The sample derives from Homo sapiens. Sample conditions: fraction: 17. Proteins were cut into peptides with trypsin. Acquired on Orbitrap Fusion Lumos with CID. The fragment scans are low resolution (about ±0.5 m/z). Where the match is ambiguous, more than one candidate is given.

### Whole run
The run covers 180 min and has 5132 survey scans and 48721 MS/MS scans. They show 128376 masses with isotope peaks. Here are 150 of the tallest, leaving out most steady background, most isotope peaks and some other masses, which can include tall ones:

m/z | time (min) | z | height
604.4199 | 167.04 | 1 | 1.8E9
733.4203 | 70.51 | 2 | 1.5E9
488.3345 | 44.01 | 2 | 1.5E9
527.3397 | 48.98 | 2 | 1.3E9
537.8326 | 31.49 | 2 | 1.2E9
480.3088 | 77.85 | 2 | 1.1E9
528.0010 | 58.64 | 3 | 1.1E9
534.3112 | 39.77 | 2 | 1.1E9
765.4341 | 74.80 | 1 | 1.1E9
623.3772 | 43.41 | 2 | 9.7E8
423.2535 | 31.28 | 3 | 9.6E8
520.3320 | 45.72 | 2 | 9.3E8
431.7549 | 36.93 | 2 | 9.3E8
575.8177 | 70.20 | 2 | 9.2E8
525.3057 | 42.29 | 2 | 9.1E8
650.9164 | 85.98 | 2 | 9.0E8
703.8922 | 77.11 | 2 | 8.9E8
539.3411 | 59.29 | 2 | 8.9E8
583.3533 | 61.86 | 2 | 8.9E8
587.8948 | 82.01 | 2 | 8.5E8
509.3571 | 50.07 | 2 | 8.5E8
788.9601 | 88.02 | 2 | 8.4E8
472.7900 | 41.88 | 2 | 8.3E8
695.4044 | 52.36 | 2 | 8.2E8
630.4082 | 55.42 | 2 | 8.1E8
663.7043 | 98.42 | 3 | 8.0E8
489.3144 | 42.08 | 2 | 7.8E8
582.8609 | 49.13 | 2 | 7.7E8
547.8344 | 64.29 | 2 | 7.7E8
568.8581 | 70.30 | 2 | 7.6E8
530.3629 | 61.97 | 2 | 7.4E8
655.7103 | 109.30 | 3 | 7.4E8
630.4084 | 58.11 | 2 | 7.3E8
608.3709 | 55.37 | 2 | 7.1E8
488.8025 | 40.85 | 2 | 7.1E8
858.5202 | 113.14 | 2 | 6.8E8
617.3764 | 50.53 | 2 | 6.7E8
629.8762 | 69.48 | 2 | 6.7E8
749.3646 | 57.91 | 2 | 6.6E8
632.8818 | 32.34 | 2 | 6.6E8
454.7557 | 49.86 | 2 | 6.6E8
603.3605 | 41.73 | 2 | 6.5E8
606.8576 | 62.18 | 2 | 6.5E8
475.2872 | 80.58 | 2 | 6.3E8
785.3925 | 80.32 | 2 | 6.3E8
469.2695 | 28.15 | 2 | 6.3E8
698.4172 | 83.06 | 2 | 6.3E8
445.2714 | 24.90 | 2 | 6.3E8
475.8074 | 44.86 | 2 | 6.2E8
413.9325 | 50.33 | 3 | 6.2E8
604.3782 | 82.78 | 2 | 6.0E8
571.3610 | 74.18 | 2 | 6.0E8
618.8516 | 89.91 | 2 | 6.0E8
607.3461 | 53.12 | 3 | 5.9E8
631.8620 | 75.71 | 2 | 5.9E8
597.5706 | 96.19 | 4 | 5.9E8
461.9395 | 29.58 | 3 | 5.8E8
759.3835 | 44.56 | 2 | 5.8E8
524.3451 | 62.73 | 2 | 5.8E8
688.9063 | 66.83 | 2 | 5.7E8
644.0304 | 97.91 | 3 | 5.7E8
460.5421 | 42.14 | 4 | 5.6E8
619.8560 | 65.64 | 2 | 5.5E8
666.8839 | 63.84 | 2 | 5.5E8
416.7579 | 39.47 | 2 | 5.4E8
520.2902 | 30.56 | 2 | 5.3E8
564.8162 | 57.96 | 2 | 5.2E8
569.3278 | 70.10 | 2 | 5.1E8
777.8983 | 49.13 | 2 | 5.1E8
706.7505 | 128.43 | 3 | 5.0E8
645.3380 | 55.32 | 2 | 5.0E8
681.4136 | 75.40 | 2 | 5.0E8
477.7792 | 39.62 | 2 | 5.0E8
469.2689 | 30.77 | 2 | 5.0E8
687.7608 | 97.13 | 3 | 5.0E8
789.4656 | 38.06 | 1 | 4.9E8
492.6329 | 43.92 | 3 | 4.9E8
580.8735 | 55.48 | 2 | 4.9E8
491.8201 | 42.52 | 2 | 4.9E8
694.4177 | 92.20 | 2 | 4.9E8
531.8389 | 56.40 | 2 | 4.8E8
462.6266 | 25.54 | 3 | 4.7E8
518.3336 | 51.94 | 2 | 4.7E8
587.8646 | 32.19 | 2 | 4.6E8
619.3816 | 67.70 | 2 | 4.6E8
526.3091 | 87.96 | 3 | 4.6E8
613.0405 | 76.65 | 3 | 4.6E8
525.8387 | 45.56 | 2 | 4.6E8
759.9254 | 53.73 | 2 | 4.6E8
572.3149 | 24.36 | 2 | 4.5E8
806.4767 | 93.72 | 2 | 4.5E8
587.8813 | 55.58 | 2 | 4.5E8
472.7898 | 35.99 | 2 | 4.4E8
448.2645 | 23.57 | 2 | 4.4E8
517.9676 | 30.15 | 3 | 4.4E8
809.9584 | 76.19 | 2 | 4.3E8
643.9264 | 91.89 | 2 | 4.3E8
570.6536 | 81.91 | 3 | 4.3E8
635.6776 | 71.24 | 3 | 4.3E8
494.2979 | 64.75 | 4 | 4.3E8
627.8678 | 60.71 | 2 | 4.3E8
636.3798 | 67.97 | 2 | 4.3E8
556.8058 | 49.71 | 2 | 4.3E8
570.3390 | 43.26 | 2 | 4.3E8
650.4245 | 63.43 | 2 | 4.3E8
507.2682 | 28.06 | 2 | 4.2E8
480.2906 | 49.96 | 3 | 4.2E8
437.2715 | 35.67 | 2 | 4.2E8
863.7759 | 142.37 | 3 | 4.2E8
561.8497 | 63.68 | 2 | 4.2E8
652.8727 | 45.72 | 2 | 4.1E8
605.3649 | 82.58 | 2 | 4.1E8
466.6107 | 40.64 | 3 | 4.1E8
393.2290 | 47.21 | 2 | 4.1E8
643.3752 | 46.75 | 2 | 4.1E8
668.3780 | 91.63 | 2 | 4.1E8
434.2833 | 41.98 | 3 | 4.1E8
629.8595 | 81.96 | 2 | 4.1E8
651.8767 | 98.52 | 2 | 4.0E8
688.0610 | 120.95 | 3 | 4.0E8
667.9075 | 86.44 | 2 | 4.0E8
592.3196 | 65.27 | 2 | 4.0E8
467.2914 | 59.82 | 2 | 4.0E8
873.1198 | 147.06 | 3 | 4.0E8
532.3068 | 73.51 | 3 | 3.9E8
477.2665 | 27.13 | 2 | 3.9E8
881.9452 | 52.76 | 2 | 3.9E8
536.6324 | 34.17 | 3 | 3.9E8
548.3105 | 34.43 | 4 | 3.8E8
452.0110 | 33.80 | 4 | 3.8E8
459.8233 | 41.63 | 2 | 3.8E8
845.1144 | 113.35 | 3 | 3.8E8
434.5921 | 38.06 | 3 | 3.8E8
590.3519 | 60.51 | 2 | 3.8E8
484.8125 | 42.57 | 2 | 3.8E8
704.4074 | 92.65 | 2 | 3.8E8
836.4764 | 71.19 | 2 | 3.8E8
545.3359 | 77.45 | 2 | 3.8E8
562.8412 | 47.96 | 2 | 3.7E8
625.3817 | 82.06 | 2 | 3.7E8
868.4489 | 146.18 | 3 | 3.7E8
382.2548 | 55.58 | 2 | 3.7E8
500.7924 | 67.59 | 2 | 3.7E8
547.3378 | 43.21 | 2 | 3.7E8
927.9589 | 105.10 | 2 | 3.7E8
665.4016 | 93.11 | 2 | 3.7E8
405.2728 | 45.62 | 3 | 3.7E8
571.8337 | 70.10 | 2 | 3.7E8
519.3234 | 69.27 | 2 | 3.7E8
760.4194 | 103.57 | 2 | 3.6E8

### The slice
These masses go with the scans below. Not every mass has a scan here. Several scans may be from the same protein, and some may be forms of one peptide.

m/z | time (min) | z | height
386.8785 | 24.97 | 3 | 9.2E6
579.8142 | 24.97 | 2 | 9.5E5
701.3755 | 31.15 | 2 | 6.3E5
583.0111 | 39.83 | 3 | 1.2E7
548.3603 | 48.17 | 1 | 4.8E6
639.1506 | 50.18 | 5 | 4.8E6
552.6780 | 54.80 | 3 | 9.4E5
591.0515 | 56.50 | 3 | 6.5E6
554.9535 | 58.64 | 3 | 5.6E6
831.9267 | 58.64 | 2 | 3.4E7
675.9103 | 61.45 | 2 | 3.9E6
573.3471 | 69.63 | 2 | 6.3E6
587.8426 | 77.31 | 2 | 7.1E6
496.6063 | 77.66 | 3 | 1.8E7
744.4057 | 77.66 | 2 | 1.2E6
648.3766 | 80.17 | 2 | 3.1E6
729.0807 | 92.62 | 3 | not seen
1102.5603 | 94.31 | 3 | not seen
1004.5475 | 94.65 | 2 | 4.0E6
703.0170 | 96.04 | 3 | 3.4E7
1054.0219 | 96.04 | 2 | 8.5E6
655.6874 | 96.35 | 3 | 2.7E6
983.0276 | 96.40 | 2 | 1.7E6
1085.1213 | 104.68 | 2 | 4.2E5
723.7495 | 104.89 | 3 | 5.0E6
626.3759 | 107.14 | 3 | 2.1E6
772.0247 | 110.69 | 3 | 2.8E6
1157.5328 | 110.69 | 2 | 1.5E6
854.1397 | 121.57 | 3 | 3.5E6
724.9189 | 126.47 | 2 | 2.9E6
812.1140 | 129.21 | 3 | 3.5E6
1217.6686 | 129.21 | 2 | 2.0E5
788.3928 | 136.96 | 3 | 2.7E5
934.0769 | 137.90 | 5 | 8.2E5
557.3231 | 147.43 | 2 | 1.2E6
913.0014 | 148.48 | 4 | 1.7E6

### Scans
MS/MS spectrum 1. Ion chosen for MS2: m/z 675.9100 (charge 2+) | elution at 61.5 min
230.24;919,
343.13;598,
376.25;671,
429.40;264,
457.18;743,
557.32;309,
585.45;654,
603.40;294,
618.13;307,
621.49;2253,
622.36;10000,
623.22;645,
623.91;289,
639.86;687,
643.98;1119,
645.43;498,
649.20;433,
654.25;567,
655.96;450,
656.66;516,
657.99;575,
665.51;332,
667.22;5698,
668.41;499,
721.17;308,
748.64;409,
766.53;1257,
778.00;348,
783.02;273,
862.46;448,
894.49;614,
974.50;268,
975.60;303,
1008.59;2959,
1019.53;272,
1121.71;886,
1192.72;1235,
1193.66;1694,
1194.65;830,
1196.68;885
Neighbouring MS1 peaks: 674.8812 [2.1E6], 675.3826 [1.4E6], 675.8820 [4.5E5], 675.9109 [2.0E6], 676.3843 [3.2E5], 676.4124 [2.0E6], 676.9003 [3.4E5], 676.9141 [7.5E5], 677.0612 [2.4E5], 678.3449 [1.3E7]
Top hit: [+229.1629]-INQYNLK[+229.1629]
P(correct): 99%
Protein: TBC1 domain family member 8 (TBC1D8, O95759)
Assigned peaks:
* 343.13 = b1
* 376.25 = y1
* 429.40 = a2
* 457.18 = b2
* 557.32 = a3
* 603.40 = y3
* 667.22 = precursor-H2O++
* 766.53 = y4
* 862.46 = b5
* 894.49 = y5
* 975.60 = b6
* 1008.59 = y6

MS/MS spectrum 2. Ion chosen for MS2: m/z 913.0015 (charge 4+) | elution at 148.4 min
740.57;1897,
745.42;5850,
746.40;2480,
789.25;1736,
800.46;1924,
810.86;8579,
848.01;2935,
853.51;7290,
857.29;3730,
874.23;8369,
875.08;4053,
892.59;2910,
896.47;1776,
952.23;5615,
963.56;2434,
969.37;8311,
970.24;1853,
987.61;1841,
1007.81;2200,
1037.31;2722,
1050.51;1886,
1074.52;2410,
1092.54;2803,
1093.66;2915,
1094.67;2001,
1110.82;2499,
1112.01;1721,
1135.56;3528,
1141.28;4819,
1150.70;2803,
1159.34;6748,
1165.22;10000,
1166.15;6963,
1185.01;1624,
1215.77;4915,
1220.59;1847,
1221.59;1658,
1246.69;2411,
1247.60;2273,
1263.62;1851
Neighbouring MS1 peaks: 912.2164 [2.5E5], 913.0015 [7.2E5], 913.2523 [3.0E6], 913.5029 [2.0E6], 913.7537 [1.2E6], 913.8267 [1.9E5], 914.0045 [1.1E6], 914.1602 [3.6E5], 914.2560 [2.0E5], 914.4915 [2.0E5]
Top hit: [+229.1629]-SLAEDFAEQPIK[+229.1629]DAVITVPVFFNQAERR
P(correct): 99%
Protein: Hypoxia up-regulated protein 1 (HYOU1, Q9Y4L1)
Assigned peaks:
* 745.42 = b5
* 746.40 = b5 13C
* 810.86 = y19+++
* 853.51 = y20+++
* 874.23 = y15++
* 892.59 = b6
* 896.47 = y21+++
* 952.23 = b13++
* 963.56 = b7
* 987.61 = b14++
* 1037.31 = b15++
* 1050.51 = y8-NH3 or y25+++
* 1074.52 = b8-H2O
* 1092.54 = b8
* 1093.66 = b16++
* 1159.34 = b27+++
* 1220.59 = b9
* 1221.59 = b9 13C
* 1246.69 = y10-NH3
* 1247.60 = y10-NH3 13C
* 1263.62 = y10

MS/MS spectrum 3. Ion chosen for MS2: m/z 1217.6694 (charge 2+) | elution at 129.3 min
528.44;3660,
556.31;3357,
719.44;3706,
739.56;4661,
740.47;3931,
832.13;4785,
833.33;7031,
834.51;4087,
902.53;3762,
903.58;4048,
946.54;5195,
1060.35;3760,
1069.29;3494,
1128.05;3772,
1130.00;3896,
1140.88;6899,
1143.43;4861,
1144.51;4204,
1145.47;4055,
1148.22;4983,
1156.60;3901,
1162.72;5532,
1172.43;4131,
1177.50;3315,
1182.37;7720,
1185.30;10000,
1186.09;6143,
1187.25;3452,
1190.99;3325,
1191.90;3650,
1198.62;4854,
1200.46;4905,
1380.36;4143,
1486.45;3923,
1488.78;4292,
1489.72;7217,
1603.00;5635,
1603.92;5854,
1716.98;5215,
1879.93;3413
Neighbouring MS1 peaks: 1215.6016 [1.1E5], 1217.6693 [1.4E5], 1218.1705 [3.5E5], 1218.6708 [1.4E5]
Top hit: [+229.1629]-VVQYNINTEELYSYLK[+229.1629]
P(correct): 99%
Protein: Actin-related protein 10 (ACTR10, Q9NZ32)
Assigned peaks:
* 528.44 = a3
* 556.31 = b3
* 719.44 = b4
* 739.56 = y4
* 833.33 = b5
* 834.51 = b5 13C
* 902.53 = y5
* 946.54 = b6
* 1060.35 = b7
* 1488.78 = y10

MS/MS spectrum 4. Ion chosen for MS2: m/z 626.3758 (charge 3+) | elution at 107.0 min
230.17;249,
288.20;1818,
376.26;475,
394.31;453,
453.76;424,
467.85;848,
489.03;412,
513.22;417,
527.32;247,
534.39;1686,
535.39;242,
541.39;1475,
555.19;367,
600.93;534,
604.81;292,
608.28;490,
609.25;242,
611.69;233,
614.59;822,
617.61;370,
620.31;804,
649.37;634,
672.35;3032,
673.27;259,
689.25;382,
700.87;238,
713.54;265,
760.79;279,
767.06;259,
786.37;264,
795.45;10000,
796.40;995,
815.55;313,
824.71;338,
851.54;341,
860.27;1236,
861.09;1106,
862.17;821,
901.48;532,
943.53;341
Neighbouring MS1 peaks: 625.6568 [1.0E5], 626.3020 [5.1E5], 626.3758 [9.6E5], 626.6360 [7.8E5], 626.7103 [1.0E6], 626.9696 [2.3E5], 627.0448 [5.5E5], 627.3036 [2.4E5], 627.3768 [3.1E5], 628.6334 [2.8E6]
Top hit: [+229.1629]-K[+229.1629]LSFFFDGTK[+229.1629]
P(correct): 99%
Protein: NFATC2-interacting protein (NFATC2IP, Q8NCF5)
Assigned peaks:
* 376.26 = y1
* 394.31 = b3++
* 467.85 = b4++
* 534.39 = y3
* 535.39 = y3 13C
* 541.39 = b5++
* 614.59 = b6++
* 620.31 = precursor-H2O+++
* 649.37 = y4
* 672.35 = b7++
* 700.87 = b8++
* 943.53 = y6

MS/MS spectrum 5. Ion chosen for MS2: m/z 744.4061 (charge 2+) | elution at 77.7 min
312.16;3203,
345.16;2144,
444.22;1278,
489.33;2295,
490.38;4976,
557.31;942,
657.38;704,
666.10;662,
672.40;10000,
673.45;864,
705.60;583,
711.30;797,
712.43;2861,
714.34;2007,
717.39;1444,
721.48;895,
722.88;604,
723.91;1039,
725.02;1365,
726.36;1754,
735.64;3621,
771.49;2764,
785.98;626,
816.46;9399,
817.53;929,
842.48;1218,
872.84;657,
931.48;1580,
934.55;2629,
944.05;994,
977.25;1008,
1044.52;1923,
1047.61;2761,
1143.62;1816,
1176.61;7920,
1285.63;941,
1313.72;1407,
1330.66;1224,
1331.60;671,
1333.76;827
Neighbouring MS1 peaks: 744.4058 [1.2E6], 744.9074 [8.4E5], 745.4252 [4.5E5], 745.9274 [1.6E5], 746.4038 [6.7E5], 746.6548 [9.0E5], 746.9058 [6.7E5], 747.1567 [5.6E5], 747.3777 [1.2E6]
Top hit: [+229.1629]-DVLDVYIEHR
P(correct): 99%
Protein: DNA replication licensing factor MCM7 (MCM7, P33993)
Assigned peaks:
* 312.16 = y2
* 345.16 = b1
* 444.22 = b2
* 557.31 = b3
* 657.38 = b9++
* 672.40 = b4
* 673.45 = b4 13C
* 717.39 = y5
* 735.64 = precursor-H2O++
* 771.49 = b5
* 816.46 = y6
* 817.53 = y6 13C
* 931.48 = y7
* 934.55 = b6
* 1044.52 = y8
* 1047.61 = b7
* 1143.62 = y9
* 1176.61 = b8
* 1313.72 = b9

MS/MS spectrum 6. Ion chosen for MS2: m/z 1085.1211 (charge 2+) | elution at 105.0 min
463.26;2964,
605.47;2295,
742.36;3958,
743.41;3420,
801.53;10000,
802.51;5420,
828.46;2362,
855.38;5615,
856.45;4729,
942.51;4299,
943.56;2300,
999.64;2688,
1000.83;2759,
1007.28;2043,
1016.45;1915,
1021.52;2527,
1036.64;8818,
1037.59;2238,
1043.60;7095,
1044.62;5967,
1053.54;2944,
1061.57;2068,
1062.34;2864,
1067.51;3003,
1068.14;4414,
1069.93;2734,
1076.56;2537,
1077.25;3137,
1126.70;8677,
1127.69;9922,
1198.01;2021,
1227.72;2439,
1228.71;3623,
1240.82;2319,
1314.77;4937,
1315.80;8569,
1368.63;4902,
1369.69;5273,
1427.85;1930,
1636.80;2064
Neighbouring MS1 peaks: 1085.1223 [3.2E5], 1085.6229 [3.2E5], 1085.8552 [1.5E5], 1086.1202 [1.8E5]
Top hit: [+229.1629]-MGPLNISTPVEPVAASK[+229.1629]
P(correct): 99%
Protein: Ubiquitin carboxyl-terminal hydrolase 8 (USP8, P40818)
Assigned peaks:
* 463.26 = y2
* 605.47 = y4
* 742.36 = b5
* 801.53 = y6
* 802.51 = y6 13C
* 828.46 = y14++
* 855.38 = b6
* 942.51 = b7
* 943.56 = b7 13C
* 1043.60 = b8
* 1044.62 = b8 13C
* 1126.70 = y9
* 1227.72 = y10
* 1314.77 = y11
* 1368.63 = b11
* 1369.69 = b11 13C
* 1427.85 = y12

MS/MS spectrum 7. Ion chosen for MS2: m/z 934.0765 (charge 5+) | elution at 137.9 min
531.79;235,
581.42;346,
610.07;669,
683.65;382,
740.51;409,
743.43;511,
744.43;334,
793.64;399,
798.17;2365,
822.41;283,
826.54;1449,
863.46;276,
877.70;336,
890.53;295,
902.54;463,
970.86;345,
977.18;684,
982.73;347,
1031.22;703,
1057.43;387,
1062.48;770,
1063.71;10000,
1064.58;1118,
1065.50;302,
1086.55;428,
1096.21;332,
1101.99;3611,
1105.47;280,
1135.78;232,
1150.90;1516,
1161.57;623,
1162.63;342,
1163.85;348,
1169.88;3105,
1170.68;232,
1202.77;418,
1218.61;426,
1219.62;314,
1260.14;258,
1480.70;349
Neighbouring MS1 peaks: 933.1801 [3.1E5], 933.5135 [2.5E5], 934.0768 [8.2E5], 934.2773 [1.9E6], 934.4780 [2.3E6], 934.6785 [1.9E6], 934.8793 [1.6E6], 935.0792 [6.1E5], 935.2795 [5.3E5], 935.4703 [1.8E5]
Top hit: [+229.1629]-LQSGQFGDVGFNPYEPAVDFFSGDVMIHPVTNRPADK[+229.1629]R
P(correct): 60%
Protein: Ribosome biogenesis protein BOP1 (BOP1, Q14137), if the peptide is right
Assigned peaks:
* 743.43 = b5
* 890.53 = b6
* 1062.48 = b8
* 1063.71 = y26+++
* 1161.57 = b9
* 1162.63 = b9 13C
* 1218.61 = b10
* 1219.62 = b10 13C

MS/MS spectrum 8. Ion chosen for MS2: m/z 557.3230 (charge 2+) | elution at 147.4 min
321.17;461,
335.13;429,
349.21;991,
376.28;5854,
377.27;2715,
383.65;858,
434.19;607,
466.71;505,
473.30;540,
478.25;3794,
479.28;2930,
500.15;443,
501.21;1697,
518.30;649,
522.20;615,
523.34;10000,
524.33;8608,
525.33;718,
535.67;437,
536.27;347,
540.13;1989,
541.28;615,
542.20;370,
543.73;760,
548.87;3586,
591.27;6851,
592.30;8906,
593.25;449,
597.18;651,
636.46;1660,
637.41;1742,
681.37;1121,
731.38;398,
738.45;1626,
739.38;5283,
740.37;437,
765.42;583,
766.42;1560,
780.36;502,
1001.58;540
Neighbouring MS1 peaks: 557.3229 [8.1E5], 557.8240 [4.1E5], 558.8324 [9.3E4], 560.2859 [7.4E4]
Top hit: unknown

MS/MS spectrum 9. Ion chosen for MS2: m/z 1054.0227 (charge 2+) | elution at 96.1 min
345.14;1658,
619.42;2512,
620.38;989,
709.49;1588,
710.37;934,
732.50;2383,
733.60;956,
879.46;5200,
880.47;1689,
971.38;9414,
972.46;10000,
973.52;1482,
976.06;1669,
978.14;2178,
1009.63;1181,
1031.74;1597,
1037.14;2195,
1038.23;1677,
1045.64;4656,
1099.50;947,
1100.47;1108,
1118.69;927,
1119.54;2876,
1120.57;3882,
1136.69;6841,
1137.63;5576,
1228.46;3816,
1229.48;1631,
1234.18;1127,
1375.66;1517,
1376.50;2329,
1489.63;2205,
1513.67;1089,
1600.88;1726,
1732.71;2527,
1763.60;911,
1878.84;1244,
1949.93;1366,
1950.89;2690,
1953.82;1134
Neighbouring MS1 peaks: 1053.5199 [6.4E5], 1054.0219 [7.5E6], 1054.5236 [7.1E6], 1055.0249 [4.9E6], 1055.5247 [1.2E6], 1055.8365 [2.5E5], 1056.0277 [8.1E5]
Top hit: [+229.1629]-DYSNFDQEFLNEK[+229.1629]
P(correct): 99%
Protein: Protein kinase C delta type (PRKCD, Q05655)
Assigned peaks:
* 345.14 = b1
* 619.42 = y3
* 620.38 = y3 13C
* 709.49 = b4
* 710.37 = b4 13C
* 732.50 = y4
* 733.60 = y4 13C
* 879.46 = y5
* 880.47 = y5 13C
* 971.38 = b6
* 1099.50 = b7
* 1118.69 = y7-H2O
* 1119.54 = y7-NH3
* 1136.69 = y7
* 1137.63 = y7 13C
* 1228.46 = b8
* 1229.48 = b8 13C
* 1375.66 = b9

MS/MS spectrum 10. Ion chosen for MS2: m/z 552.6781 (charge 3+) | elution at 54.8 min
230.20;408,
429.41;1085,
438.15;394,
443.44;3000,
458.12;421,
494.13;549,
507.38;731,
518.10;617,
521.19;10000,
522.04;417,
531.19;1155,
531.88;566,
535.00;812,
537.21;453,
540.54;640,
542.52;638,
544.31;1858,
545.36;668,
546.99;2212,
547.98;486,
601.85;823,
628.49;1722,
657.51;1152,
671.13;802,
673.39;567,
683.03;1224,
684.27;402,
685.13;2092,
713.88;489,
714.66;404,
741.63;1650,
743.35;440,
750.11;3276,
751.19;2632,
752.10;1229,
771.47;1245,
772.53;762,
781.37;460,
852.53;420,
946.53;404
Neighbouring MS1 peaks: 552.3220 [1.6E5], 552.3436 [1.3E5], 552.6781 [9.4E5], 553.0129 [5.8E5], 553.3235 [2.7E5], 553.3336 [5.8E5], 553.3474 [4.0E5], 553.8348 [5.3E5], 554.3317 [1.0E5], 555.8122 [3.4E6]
Top hit: [+229.1629]-IK[+229.1629]GQPESGILR
P(correct): 99%
Protein: Ubiquitin carboxyl-terminal hydrolase 8 (USP8, P40818)
Assigned peaks:
* 443.44 = b4++
* 458.12 = y4
* 546.99 = precursor-H2O+++
* 628.49 = b8++
* 657.51 = y10++
* 685.13 = b9++
* 741.63 = b10++
* 771.47 = y7
* 772.53 = y7 13C

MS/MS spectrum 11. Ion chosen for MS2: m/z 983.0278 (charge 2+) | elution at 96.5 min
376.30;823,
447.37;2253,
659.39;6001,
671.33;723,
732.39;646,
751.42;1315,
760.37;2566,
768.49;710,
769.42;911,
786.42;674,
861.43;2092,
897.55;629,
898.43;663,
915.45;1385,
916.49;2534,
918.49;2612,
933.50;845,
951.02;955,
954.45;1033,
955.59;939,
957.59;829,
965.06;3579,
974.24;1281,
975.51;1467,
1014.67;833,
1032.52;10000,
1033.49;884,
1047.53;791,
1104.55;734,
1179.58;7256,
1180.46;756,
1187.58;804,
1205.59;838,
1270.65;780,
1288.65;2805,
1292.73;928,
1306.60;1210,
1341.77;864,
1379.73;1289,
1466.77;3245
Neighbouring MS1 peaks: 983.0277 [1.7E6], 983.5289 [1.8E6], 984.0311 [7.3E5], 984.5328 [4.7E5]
Top hit: LGNTISSLFGGGTTPDAK[+229.1629]
P(correct): 99%
Protein: Hypoxia up-regulated protein 1 (HYOU1, Q9Y4L1)
Assigned peaks:
* 376.30 = y1
* 447.37 = y2
* 659.39 = y4
* 760.37 = y5
* 768.49 = b8-H2O
* 769.42 = b8-NH3
* 786.42 = b8
* 861.43 = y6
* 898.43 = y16++
* 915.45 = b9-H2O
* 916.49 = b9-NH3
* 918.49 = y7
* 933.50 = b9
* 957.59 = y8-H2O
* 974.24 = precursor-H2O++
* 975.51 = y8
* 1032.52 = y9
* 1033.49 = y9 13C
* 1047.53 = b11
* 1104.55 = b12
* 1179.58 = y10
* 1180.46 = y10 13C
* 1187.58 = b13-H2O
* 1205.59 = b13
* 1288.65 = b14-H2O
* 1292.73 = y11
* 1306.60 = b14
* 1379.73 = y12
* 1466.77 = y13

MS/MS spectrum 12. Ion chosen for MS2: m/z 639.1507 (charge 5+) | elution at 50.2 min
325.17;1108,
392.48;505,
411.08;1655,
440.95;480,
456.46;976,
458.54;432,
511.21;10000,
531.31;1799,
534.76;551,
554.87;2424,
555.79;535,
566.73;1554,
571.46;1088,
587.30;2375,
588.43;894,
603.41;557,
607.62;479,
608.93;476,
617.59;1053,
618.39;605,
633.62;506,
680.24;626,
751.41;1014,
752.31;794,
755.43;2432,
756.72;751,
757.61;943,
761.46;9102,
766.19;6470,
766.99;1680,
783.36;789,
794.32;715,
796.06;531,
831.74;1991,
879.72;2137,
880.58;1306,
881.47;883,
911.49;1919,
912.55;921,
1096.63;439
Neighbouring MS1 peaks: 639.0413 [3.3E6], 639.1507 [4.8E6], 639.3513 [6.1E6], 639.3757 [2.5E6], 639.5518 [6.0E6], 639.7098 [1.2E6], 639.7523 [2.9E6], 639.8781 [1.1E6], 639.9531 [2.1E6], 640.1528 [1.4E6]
Top hit: none found

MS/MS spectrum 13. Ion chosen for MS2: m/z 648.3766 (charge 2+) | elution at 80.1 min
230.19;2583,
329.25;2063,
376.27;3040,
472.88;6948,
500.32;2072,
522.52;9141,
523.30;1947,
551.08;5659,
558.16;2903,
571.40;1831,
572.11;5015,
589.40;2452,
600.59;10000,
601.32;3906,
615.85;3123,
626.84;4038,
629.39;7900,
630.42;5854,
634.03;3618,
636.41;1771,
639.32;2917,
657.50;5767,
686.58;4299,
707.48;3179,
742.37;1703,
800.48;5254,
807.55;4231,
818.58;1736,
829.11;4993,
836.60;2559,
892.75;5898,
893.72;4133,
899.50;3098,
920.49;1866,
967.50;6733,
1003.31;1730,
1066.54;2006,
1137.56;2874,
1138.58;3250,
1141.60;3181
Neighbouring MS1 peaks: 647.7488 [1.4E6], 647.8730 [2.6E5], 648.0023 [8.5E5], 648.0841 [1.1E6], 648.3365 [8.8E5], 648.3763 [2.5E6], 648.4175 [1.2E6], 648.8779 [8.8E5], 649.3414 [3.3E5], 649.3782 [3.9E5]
Top hit: [+229.1629]-VMESMLK[+229.1629]
P(correct): 80%
Other contenders: [+229.1629]-VEMPSFK[+229.1629] (15%)
The fragments do not clearly separate these candidates.
Protein: Retinoblastoma-associated protein (RB1, P06400), if the peptide is right
Assigned peaks (best match):
* 329.25 = b1
* 376.27 = y1
* 571.40 = b3-H2O
* 589.40 = b3
* 639.32 = precursor-H2O++
* 707.48 = y4
* 807.55 = b5
* 818.58 = y5-H2O
* 836.60 = y5
* 920.49 = b6
* 967.50 = y6

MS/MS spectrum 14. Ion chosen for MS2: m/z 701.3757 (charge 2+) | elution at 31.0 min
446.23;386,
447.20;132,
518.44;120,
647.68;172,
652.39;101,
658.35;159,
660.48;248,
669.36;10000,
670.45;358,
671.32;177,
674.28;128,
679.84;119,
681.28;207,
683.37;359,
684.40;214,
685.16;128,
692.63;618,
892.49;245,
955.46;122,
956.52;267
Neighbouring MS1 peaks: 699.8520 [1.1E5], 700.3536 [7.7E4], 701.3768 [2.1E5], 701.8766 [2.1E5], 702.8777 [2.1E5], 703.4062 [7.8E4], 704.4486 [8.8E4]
Top hit: [+229.1629]-TDM[+15.9949]QYAAK[+229.1629]
P(correct): 90%
Protein: DnaJ homolog subfamily B member 14 (DNAJB14, Q8TBM8)
Assigned peaks:
* 446.23 = b2
* 681.28 = y4
* 955.46 = b6
* 956.52 = y6

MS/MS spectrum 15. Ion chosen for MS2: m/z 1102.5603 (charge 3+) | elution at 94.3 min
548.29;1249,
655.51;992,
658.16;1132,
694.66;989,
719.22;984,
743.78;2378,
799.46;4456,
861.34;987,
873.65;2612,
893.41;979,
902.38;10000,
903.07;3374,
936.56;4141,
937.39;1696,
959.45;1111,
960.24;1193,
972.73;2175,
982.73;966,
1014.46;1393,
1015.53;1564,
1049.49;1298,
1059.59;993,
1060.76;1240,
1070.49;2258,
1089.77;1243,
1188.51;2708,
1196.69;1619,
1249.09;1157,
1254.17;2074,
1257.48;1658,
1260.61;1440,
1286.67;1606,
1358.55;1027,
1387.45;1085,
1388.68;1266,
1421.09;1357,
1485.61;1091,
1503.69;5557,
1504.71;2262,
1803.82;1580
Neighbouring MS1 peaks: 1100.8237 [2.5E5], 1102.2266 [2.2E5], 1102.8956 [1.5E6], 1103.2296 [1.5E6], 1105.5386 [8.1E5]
Top hit: [+229.1629]-IGEEQSAEDAEDGPPELLFIHGGHTAK[+229.1629]
P(correct): 90%
Protein: Histone-binding protein RBBP7 (RBBP7, Q16576)
Assigned peaks:
* 548.29 = y3
* 655.51 = y10++
* 799.46 = y6
* 873.65 = y14++
* 902.38 = y15++
* 936.56 = y7
* 937.39 = y7 13C
* 959.45 = y16++
* 1015.53 = y17-NH3++ or y17-H2O++
* 1049.49 = y8
* 1059.59 = y18++
* 1188.51 = b9
* 1196.69 = y9
* 1254.17 = b21++
* 1260.61 = y22++
* 1388.68 = b11
* 1485.61 = b12-H2O
* 1503.69 = b12
* 1504.71 = b12 13C

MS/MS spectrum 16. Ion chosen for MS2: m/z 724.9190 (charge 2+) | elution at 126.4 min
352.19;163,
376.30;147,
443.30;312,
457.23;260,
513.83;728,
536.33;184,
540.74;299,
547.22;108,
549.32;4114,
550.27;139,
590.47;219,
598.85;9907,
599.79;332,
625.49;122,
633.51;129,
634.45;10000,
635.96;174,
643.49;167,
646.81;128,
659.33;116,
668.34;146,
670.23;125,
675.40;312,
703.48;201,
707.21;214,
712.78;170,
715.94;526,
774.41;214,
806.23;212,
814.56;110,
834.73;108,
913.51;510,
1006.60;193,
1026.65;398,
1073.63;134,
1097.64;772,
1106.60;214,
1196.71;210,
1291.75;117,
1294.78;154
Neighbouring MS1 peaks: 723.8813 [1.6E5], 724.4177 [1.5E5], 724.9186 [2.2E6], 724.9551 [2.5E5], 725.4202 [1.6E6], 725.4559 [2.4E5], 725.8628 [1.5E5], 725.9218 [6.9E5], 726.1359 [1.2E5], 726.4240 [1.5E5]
Top hit: [+229.1629]-NVSLGNVLAVAY
P(correct): 90%
Protein: Dipeptidyl peptidase 3 (DPP3, Q9NY33)
Assigned peaks:
* 352.19 = y3
* 443.30 = b2
* 536.33 = y5
* 715.94 = precursor-H2O++
* 913.51 = b7
* 1026.65 = b8
* 1097.64 = b9
* 1196.71 = b10

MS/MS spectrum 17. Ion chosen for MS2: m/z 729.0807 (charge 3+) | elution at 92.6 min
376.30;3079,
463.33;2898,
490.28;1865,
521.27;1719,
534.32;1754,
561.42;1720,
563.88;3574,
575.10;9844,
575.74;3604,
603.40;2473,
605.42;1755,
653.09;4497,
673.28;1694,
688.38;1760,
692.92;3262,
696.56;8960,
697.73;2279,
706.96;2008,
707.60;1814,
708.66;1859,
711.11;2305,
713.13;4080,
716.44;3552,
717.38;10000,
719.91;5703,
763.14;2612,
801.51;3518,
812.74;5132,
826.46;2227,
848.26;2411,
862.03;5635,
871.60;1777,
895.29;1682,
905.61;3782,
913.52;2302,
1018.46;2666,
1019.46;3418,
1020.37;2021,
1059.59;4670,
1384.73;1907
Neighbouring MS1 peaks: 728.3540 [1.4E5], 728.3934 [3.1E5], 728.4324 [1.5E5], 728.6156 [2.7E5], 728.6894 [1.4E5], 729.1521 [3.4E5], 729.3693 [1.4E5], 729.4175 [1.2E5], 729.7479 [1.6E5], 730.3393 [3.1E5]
Relative to scan 6, this peptide measures about 15.99 Da heavier. The peaks in common include that scan's y2, y4 and y6. Shifted by that mass: scan 6's b6 to 871.60, b8 to 1059.59, b11 to 1384.73.
Top hit: [+229.1629]-M[+15.9949]GPLNISTPVEPVAASK[+229.1629]
P(correct): 90%
Protein: Ubiquitin carboxyl-terminal hydrolase 8 (USP8, P40818)
Assigned peaks:
* 376.30 = y1
* 463.33 = y2
* 521.27 = b8-H2O++
* 534.32 = y3
* 563.88 = y9++
* 605.42 = y4
* 692.92 = b11++
* 801.51 = y6
* 826.46 = b14++
* 862.03 = b15++
* 871.60 = b6
* 913.52 = y7-NH3
* 1059.59 = b8
* 1384.73 = b11

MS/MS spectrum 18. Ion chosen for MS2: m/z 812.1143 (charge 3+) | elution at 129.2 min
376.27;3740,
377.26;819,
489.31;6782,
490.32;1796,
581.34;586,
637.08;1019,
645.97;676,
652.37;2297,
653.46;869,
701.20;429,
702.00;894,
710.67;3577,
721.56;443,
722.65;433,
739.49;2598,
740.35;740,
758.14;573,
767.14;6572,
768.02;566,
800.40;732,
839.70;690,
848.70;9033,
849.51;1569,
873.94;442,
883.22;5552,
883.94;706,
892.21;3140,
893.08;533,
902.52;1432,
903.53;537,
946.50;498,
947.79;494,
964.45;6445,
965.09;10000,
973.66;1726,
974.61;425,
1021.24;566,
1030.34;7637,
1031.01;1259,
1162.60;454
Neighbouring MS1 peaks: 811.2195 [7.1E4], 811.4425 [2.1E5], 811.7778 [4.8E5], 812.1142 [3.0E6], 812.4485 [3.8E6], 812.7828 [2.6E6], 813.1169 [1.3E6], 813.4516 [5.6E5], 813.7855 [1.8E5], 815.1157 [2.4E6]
Same neutral mass as scan 3, at another charge and at about the same time. The peaks in common include that scan's b6, y4 and y5.
Top hit: [+229.1629]-VVQYNINTEELYSYLK[+229.1629]
P(correct): 90%
Protein: Actin-related protein 10 (ACTR10, Q9NZ32)
Assigned peaks:
* 376.27 = y1
* 377.26 = y1 13C
* 489.31 = y2
* 490.32 = y2 13C
* 581.34 = b8++
* 637.08 = b9-H2O++ or y8++
* 645.97 = b9++
* 652.37 = y3
* 653.46 = y3 13C
* 710.67 = b10++
* 739.49 = y4
* 740.35 = y4 13C
* 758.14 = b11-H2O++
* 767.14 = b11++
* 848.70 = b12++
* 883.22 = b13-H2O++
* 892.21 = b13++
* 902.52 = y5
* 903.53 = y5 13C
* 946.50 = b6
* 964.45 = b14-H2O++
* 973.66 = b14++
* 1021.24 = b15-H2O++
* 1030.34 = b15++

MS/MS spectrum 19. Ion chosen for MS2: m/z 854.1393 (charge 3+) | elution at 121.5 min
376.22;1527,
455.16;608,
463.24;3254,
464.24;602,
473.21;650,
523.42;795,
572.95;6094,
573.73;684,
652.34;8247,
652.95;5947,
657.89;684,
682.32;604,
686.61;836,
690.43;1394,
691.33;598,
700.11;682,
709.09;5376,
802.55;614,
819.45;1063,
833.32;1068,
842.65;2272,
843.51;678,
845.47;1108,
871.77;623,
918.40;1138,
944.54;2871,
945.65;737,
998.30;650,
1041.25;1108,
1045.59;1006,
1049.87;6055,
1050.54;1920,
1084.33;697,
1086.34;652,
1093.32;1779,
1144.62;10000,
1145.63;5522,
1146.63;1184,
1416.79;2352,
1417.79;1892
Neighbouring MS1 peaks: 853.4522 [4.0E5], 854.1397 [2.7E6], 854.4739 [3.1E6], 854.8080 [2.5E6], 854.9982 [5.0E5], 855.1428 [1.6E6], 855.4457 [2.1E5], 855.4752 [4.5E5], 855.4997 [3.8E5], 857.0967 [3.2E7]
Top hit: [+229.1629]-MNSLGLVTSNGLPEVENLSK[+229.1629]
P(correct): 99%
Protein: Retinoblastoma-associated protein (RB1, P06400)
Assigned peaks:
* 376.22 = y1
* 463.24 = y2
* 464.24 = y2 13C
* 523.42 = b8++
* 572.95 = y8++
* 652.34 = b11++
* 657.89 = y10++
* 690.43 = y4
* 691.33 = y4 13C
* 700.11 = b12-H2O++
* 709.09 = b12++
* 802.55 = y5-NH3
* 819.45 = y5
* 845.47 = b6
* 871.77 = b15++
* 918.40 = y6
* 944.54 = b7
* 945.65 = b7 13C
* 1045.59 = b8
* 1049.87 = b18++
* 1093.32 = b19++
* 1144.62 = y8
* 1145.63 = y8 13C
* 1416.79 = b12
* 1417.79 = b12 13C

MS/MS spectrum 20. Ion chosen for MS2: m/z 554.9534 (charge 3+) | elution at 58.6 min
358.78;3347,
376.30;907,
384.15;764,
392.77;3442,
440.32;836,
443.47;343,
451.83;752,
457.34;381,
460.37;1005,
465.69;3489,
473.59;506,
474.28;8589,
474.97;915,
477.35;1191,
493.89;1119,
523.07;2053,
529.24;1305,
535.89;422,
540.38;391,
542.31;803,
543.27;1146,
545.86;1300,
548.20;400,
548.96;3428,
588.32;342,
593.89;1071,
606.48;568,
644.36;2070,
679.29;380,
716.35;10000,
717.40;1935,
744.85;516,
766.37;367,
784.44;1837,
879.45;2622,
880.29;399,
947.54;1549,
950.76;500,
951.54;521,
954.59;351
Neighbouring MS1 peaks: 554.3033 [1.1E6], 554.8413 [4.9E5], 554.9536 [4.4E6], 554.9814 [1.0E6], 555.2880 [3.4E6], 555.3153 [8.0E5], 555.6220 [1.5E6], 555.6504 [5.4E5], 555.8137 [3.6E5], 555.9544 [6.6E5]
Top hit: [+229.1629]-SPQNQYPAELMR
P(correct): 90%
Protein: DNA replication licensing factor MCM7 (MCM7, P33993)
Assigned peaks:
* 358.78 = y6++
* 392.77 = b5++
* 440.32 = y7++
* 474.28 = b6++
* 523.07 = b7++
* 542.31 = b3
* 548.20 = y4
* 548.96 = precursor-H2O+++
* 679.29 = b10++
* 716.35 = y6
* 717.40 = y6 13C
* 744.85 = b11++
* 766.37 = b5-H2O
* 784.44 = b5
* 879.45 = y7
* 880.29 = y7 13C
* 947.54 = b6

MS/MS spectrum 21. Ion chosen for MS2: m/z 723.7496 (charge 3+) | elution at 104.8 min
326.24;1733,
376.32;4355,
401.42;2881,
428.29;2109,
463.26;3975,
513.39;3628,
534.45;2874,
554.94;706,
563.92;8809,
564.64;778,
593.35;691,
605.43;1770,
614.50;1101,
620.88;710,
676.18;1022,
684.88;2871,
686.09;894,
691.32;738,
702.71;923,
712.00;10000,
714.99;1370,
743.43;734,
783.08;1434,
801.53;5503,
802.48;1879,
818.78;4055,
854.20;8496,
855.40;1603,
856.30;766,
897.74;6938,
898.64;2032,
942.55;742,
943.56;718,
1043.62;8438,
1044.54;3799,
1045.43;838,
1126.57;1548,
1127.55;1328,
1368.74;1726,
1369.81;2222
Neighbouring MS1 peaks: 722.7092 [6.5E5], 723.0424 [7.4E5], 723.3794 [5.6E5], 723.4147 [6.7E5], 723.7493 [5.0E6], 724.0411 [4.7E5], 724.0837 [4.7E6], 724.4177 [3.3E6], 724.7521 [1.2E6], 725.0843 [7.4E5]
The same neutral mass as scan 6, in a different charge state and at about the same time. Shared peaks include that scan's b7, b8, b11, y2, y4, y6 and y9.
Top hit: [+229.1629]-MGPLNISTPVEPVAASK[+229.1629]
P(correct): 99%
Protein: Ubiquitin carboxyl-terminal hydrolase 8 (USP8, P40818)
Assigned peaks:
* 376.32 = y1
* 401.42 = y6++
* 428.29 = b6++
* 463.26 = y2
* 513.39 = b8-H2O++
* 534.45 = y3
* 554.94 = y9-H2O++
* 563.92 = y9++
* 605.43 = y4
* 614.50 = y10++
* 676.18 = b11-H2O++
* 684.88 = b11++
* 783.08 = b13++
* 801.53 = y6
* 802.48 = y6 13C
* 818.78 = b14++
* 854.20 = b15++
* 897.74 = b16++
* 942.55 = b7
* 1043.62 = b8
* 1044.54 = b8 13C
* 1126.57 = y9
* 1127.55 = y9 13C
* 1368.74 = b11

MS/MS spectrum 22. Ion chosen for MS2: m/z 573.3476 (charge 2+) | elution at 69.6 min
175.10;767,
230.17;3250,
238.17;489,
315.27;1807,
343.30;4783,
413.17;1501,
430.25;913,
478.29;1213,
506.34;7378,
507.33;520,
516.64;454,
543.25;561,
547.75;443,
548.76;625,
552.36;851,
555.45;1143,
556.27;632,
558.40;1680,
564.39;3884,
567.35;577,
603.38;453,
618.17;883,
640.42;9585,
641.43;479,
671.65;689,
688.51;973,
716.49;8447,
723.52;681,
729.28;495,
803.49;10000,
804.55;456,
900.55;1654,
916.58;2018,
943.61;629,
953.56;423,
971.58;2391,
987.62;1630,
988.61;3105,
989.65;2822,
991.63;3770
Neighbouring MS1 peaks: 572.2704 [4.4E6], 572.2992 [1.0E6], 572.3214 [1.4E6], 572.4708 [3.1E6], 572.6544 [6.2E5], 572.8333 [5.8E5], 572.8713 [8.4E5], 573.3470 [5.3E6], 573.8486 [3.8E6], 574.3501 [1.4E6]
Top hit: [+229.1629]-LYPLPSAR
P(correct): 99%
Protein: DnaJ homolog subfamily B member 14 (DNAJB14, Q8TBM8)
Assigned peaks:
* 175.10 = y1
* 315.27 = a1
* 343.30 = b1
* 413.17 = y4-NH3
* 430.25 = y4
* 478.29 = a2
* 506.34 = b2
* 507.33 = b2 13C
* 543.25 = y5
* 564.39 = precursor-H2O++
* 603.38 = b3
* 640.42 = y6
* 641.43 = y6 13C
* 688.51 = a4
* 716.49 = b4
* 803.49 = y7
* 804.55 = y7 13C
* 900.55 = b6
* 943.61 = a7
* 953.56 = b7-H2O
* 971.58 = b7

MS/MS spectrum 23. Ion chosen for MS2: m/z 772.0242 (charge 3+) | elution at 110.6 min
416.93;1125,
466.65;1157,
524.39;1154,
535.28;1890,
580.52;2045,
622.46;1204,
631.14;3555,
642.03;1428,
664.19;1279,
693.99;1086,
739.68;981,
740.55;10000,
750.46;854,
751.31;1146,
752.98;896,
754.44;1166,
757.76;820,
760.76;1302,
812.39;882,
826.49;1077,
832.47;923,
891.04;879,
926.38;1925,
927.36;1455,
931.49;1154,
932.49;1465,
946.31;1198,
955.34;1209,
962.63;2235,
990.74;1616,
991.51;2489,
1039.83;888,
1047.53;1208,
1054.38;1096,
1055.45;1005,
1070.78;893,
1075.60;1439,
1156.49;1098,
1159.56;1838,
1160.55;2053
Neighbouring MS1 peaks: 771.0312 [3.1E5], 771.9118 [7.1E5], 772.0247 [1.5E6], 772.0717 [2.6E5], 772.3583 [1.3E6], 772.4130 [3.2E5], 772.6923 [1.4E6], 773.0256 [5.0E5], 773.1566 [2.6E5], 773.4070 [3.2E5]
Top hit: [+229.1629]-SNTNWVDITQDFEEAC[+57.0215]R
P(correct): 90%
Protein: N-alpha-acetyltransferase 35, NatC auxiliary subunit (NAA35, Q5VZE5)
Assigned peaks:
* 535.28 = y4
* 580.52 = b8++
* 631.14 = b9++
* 664.19 = y5
* 832.47 = b5
* 926.38 = y7
* 927.36 = y7 13C
* 931.49 = b6
* 1054.38 = y8
* 1070.78 = b16++
* 1159.56 = b8

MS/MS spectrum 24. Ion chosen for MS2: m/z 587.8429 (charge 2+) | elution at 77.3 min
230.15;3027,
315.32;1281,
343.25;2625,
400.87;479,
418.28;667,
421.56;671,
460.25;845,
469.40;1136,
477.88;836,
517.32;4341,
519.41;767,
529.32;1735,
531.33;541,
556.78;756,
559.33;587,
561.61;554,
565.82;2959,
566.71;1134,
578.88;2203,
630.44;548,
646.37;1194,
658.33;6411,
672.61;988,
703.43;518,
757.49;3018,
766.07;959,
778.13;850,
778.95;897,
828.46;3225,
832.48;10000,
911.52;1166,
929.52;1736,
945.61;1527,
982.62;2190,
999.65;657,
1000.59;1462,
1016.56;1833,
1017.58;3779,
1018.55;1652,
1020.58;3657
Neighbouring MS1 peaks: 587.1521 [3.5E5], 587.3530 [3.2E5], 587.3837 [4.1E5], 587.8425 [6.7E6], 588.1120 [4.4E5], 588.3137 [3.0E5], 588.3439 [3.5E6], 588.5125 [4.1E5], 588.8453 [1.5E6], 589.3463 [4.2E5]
Top hit: [+229.1629]-LWEVATAR
P(correct): 99%
Protein: Ribosome biogenesis protein BOP1 (BOP1, Q14137)
Assigned peaks:
* 315.32 = a1
* 343.25 = b1
* 418.28 = y4
* 517.32 = y5
* 529.32 = b2
* 578.88 = precursor-H2O++
* 630.44 = a3
* 646.37 = y6
* 658.33 = b3
* 757.49 = b4
* 828.46 = b5
* 832.48 = y7
* 911.52 = b6-H2O
* 929.52 = b6
* 982.62 = b7-H2O
* 1000.59 = b7

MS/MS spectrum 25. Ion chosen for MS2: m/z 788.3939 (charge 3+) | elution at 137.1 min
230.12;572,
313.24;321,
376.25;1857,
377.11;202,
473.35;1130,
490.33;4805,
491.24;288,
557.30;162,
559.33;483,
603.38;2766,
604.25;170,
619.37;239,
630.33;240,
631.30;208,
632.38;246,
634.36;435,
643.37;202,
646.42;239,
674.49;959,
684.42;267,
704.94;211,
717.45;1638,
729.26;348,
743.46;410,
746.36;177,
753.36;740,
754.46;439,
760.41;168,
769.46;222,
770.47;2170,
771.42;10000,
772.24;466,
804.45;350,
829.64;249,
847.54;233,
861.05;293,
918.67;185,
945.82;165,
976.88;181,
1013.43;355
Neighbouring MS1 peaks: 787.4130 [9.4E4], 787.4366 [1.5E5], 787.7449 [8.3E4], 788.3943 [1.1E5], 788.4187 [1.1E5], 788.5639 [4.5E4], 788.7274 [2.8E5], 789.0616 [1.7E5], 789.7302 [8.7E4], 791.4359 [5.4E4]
Top hit: unknown

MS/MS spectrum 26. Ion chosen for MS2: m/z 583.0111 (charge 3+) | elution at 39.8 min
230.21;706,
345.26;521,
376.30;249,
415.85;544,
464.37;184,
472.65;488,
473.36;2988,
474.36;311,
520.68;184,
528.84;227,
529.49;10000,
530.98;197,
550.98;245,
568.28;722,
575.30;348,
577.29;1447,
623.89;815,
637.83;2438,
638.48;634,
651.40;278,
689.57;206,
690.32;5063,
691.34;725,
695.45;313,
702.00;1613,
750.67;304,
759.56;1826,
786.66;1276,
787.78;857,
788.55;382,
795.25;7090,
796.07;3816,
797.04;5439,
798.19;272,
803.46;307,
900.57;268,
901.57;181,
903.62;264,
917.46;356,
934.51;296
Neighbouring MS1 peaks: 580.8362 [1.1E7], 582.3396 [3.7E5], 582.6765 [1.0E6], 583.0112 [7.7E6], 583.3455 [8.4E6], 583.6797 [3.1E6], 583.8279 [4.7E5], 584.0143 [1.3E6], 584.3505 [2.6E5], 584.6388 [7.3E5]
Top hit: [+229.1629]-DTEDINK[+229.1629]PK[+229.1629]
P(correct): 99%
Protein: Nucleolar complex protein 3 homolog (NOC3L, Q8WTT2)
Assigned peaks:
* 345.26 = b1
* 376.30 = y1
* 415.85 = y3++
* 473.36 = y2
* 474.36 = y2 13C
* 529.49 = y5++
* 575.30 = b3
* 577.29 = precursor-H2O+++
* 637.83 = b7++
* 651.40 = y7++
* 690.32 = b4
* 691.34 = b4 13C
* 702.00 = y8++
* 803.46 = b5
* 917.46 = b6

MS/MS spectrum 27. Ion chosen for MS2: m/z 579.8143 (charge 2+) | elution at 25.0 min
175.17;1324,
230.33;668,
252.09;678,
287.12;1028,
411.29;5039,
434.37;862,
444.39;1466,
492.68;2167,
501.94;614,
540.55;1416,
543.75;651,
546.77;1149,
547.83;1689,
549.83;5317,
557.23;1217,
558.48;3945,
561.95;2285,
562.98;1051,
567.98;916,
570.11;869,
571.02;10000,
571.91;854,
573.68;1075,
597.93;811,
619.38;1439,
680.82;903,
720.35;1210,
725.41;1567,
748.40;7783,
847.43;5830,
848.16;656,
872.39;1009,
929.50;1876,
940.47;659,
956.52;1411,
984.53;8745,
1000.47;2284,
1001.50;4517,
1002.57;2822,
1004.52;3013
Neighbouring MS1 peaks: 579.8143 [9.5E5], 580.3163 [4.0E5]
Top hit: [+229.1629]-GFGQEVHR
P(correct): 99%
Protein: SR-related and CTD-associated factor 8 (SCAF8, Q9UPN6)
Assigned peaks:
* 175.17 = y1
* 287.12 = b1
* 411.29 = y3
* 434.37 = b2
* 571.02 = precursor-H2O++
* 619.38 = b4
* 725.41 = y6
* 748.40 = b5
* 847.43 = b6
* 872.39 = y7
* 956.52 = a7
* 984.53 = b7

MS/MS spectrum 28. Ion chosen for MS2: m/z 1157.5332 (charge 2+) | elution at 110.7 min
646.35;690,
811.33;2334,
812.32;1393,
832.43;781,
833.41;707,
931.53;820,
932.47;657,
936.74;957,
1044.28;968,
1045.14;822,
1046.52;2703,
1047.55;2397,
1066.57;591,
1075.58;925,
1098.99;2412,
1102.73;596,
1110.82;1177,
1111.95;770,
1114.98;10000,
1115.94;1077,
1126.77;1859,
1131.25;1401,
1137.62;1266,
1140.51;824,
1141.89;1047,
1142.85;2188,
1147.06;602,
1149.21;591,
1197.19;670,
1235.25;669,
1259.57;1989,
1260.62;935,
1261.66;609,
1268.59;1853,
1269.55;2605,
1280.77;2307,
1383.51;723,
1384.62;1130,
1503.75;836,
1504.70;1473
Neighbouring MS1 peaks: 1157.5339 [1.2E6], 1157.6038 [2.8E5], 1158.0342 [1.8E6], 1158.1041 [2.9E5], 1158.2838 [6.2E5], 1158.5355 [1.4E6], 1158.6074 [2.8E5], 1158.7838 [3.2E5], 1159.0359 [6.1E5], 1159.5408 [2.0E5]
Top hit: [+229.1629]-SNTNWVDITQDFEEAC[+57.0215]R
P(correct): 90%
Protein: N-alpha-acetyltransferase 35, NatC auxiliary subunit (NAA35, Q5VZE5)
Assigned peaks:
* 646.35 = b4
* 811.33 = y6
* 812.32 = y6 13C
* 832.43 = b5
* 931.53 = b6
* 1046.52 = b7
* 1268.59 = y10
* 1383.51 = y11
* 1503.75 = b11

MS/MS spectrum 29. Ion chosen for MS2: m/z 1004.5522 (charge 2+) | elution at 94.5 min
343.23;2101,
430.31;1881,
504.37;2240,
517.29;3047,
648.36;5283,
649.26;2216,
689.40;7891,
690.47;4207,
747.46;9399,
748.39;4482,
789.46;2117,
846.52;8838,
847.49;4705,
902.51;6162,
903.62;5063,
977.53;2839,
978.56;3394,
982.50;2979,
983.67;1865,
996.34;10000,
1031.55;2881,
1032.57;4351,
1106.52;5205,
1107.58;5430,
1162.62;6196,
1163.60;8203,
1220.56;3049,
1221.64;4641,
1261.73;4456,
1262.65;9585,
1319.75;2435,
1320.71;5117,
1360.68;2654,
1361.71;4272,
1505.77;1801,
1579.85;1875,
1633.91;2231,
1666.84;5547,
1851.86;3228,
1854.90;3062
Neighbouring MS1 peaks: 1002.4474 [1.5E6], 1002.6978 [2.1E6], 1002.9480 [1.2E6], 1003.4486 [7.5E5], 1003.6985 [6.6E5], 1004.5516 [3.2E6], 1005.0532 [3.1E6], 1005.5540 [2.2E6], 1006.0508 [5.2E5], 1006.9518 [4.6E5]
Top hit: [+229.1629]-ISSMVVMENVGQQK[+229.1629]
P(correct): 99%
Protein: ATP-dependent DNA helicase Q1 (RECQL, P46063)
Assigned peaks:
* 343.23 = b1
* 430.31 = b2
* 504.37 = y2
* 517.29 = b3
* 648.36 = b4
* 649.26 = b4 13C
* 689.40 = y4
* 690.47 = y4 13C
* 747.46 = b5
* 748.39 = b5 13C
* 846.52 = b6
* 847.49 = b6 13C
* 902.51 = y6
* 977.53 = b7
* 1031.55 = y7
* 1106.52 = b8
* 1162.62 = y8
* 1220.56 = b9
* 1261.73 = y9
* 1319.75 = b10
* 1360.68 = y10

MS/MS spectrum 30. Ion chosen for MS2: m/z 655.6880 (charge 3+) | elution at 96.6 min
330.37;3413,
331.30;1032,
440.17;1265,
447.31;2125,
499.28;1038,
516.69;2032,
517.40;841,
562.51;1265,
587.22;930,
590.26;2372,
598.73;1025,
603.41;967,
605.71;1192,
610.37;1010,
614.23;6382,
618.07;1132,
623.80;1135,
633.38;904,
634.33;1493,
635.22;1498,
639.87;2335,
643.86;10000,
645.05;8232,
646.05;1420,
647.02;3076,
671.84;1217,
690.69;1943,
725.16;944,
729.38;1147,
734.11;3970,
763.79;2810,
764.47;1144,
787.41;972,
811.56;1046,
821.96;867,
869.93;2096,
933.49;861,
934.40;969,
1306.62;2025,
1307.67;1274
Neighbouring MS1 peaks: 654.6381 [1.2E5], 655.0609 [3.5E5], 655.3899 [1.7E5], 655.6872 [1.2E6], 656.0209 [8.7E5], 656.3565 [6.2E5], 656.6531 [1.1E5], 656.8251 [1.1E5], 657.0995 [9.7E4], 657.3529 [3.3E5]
The same neutral mass as scan 11, at another charge and at about the same time. Shared peaks include scan 11's b9, b14 and y2.
Top hit: LGNTISSLFGGGTTPDAK[+229.1629]
P(correct): 90%
Protein: Hypoxia up-regulated protein 1 (HYOU1, Q9Y4L1)
Assigned peaks:
* 330.37 = y4++
* 447.31 = y2
* 499.28 = b5
* 516.69 = y9++
* 562.51 = y3
* 590.26 = y10++
* 603.41 = b13++
* 647.02 = y11++
* 690.69 = y12++
* 734.11 = y13++
* 933.49 = b9
* 1306.62 = b14
* 1307.67 = b14 13C

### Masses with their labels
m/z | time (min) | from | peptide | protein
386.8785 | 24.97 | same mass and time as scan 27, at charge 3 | [+229.1629]-GFGQEVHR | SCAF8
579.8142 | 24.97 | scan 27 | [+229.1629]-GFGQEVHR | SCAF8
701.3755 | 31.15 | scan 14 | [+229.1629]-TDM[+15.9949]QYAAK[+229.1629] | DNAJB14
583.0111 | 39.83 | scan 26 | [+229.1629]-DTEDINK[+229.1629]PK[+229.1629] | NOC3L
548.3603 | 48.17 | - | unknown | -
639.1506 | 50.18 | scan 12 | unknown | -
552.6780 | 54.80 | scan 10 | [+229.1629]-IK[+229.1629]GQPESGILR | USP8
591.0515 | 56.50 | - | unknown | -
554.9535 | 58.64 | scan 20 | [+229.1629]-SPQNQYPAELMR | MCM7
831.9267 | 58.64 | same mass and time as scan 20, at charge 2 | [+229.1629]-SPQNQYPAELMR | MCM7
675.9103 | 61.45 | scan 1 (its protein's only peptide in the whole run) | [+229.1629]-INQYNLK[+229.1629] | TBC1D8 (rests on one peptide)
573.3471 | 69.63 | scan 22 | [+229.1629]-LYPLPSAR | DNAJB14
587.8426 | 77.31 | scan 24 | [+229.1629]-LWEVATAR | BOP1
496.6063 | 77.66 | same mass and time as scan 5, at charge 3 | [+229.1629]-DVLDVYIEHR | MCM7
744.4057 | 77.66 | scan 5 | [+229.1629]-DVLDVYIEHR | MCM7
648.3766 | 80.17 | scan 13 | [+229.1629]-VMESMLK[+229.1629] (uncertain) | RB1, if the peptide is right
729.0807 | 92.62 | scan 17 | [+229.1629]-M[+15.9949]GPLNISTPVEPVAASK[+229.1629] | USP8
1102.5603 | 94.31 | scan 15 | [+229.1629]-IGEEQSAEDAEDGPPELLFIHGGHTAK[+229.1629] | RBBP7
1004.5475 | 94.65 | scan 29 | [+229.1629]-ISSMVVMENVGQQK[+229.1629] | RECQL
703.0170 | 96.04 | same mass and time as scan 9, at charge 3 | [+229.1629]-DYSNFDQEFLNEK[+229.1629] | PRKCD
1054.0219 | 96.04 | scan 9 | [+229.1629]-DYSNFDQEFLNEK[+229.1629] | PRKCD
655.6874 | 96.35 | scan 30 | LGNTISSLFGGGTTPDAK[+229.1629] | HYOU1
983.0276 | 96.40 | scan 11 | LGNTISSLFGGGTTPDAK[+229.1629] | HYOU1
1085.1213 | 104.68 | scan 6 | [+229.1629]-MGPLNISTPVEPVAASK[+229.1629] | USP8
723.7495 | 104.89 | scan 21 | [+229.1629]-MGPLNISTPVEPVAASK[+229.1629] | USP8
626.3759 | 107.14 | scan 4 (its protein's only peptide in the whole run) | [+229.1629]-K[+229.1629]LSFFFDGTK[+229.1629] | NFATC2IP (rests on one peptide)
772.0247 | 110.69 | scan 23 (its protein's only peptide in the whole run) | [+229.1629]-SNTNWVDITQDFEEAC[+57.0215]R | NAA35 (rests on one peptide)
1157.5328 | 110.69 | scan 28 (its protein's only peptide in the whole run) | [+229.1629]-SNTNWVDITQDFEEAC[+57.0215]R | NAA35 (rests on one peptide)
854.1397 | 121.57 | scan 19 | [+229.1629]-MNSLGLVTSNGLPEVENLSK[+229.1629] | RB1
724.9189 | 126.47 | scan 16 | [+229.1629]-NVSLGNVLAVAY | DPP3
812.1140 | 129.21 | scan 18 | [+229.1629]-VVQYNINTEELYSYLK[+229.1629] | ACTR10
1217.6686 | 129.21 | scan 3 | [+229.1629]-VVQYNINTEELYSYLK[+229.1629] | ACTR10
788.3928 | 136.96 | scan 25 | unknown | -
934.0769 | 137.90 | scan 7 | [+229.1629]-LQSGQFGDVGFNPYEPAVDFFSGDVMIHPVTNRPADK[+229.1629]R (uncertain) | BOP1, if the peptide is right
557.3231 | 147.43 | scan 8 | unknown | -
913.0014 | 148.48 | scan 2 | [+229.1629]-SLAEDFAEQPIK[+229.1629]DAVITVPVFFNQAERR | HYOU1

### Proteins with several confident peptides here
- Scans 2, 11 and 30: 2 peptides of Hypoxia up-regulated protein 1 (HYOU1, Q9Y4L1). These scans cover residues 159-186 and 577-594 of its 999 residues.
- Scans 5 and 20: 2 peptides of DNA replication licensing factor MCM7 (MCM7, P33993). These scans cover residues 97-106 and 121-132 of its 719 residues.
- Scans 6, 10, 17 and 21: 2 peptides of Ubiquitin carboxyl-terminal hydrolase 8 (USP8, P40818). These scans cover residues 372-388 and 605-615 of its 1118 residues.
- Scans 14 and 22: 2 peptides of DnaJ homolog subfamily B member 14 (DNAJB14, Q8TBM8). These scans cover residues 37-44 and 340-347 of its 379 residues.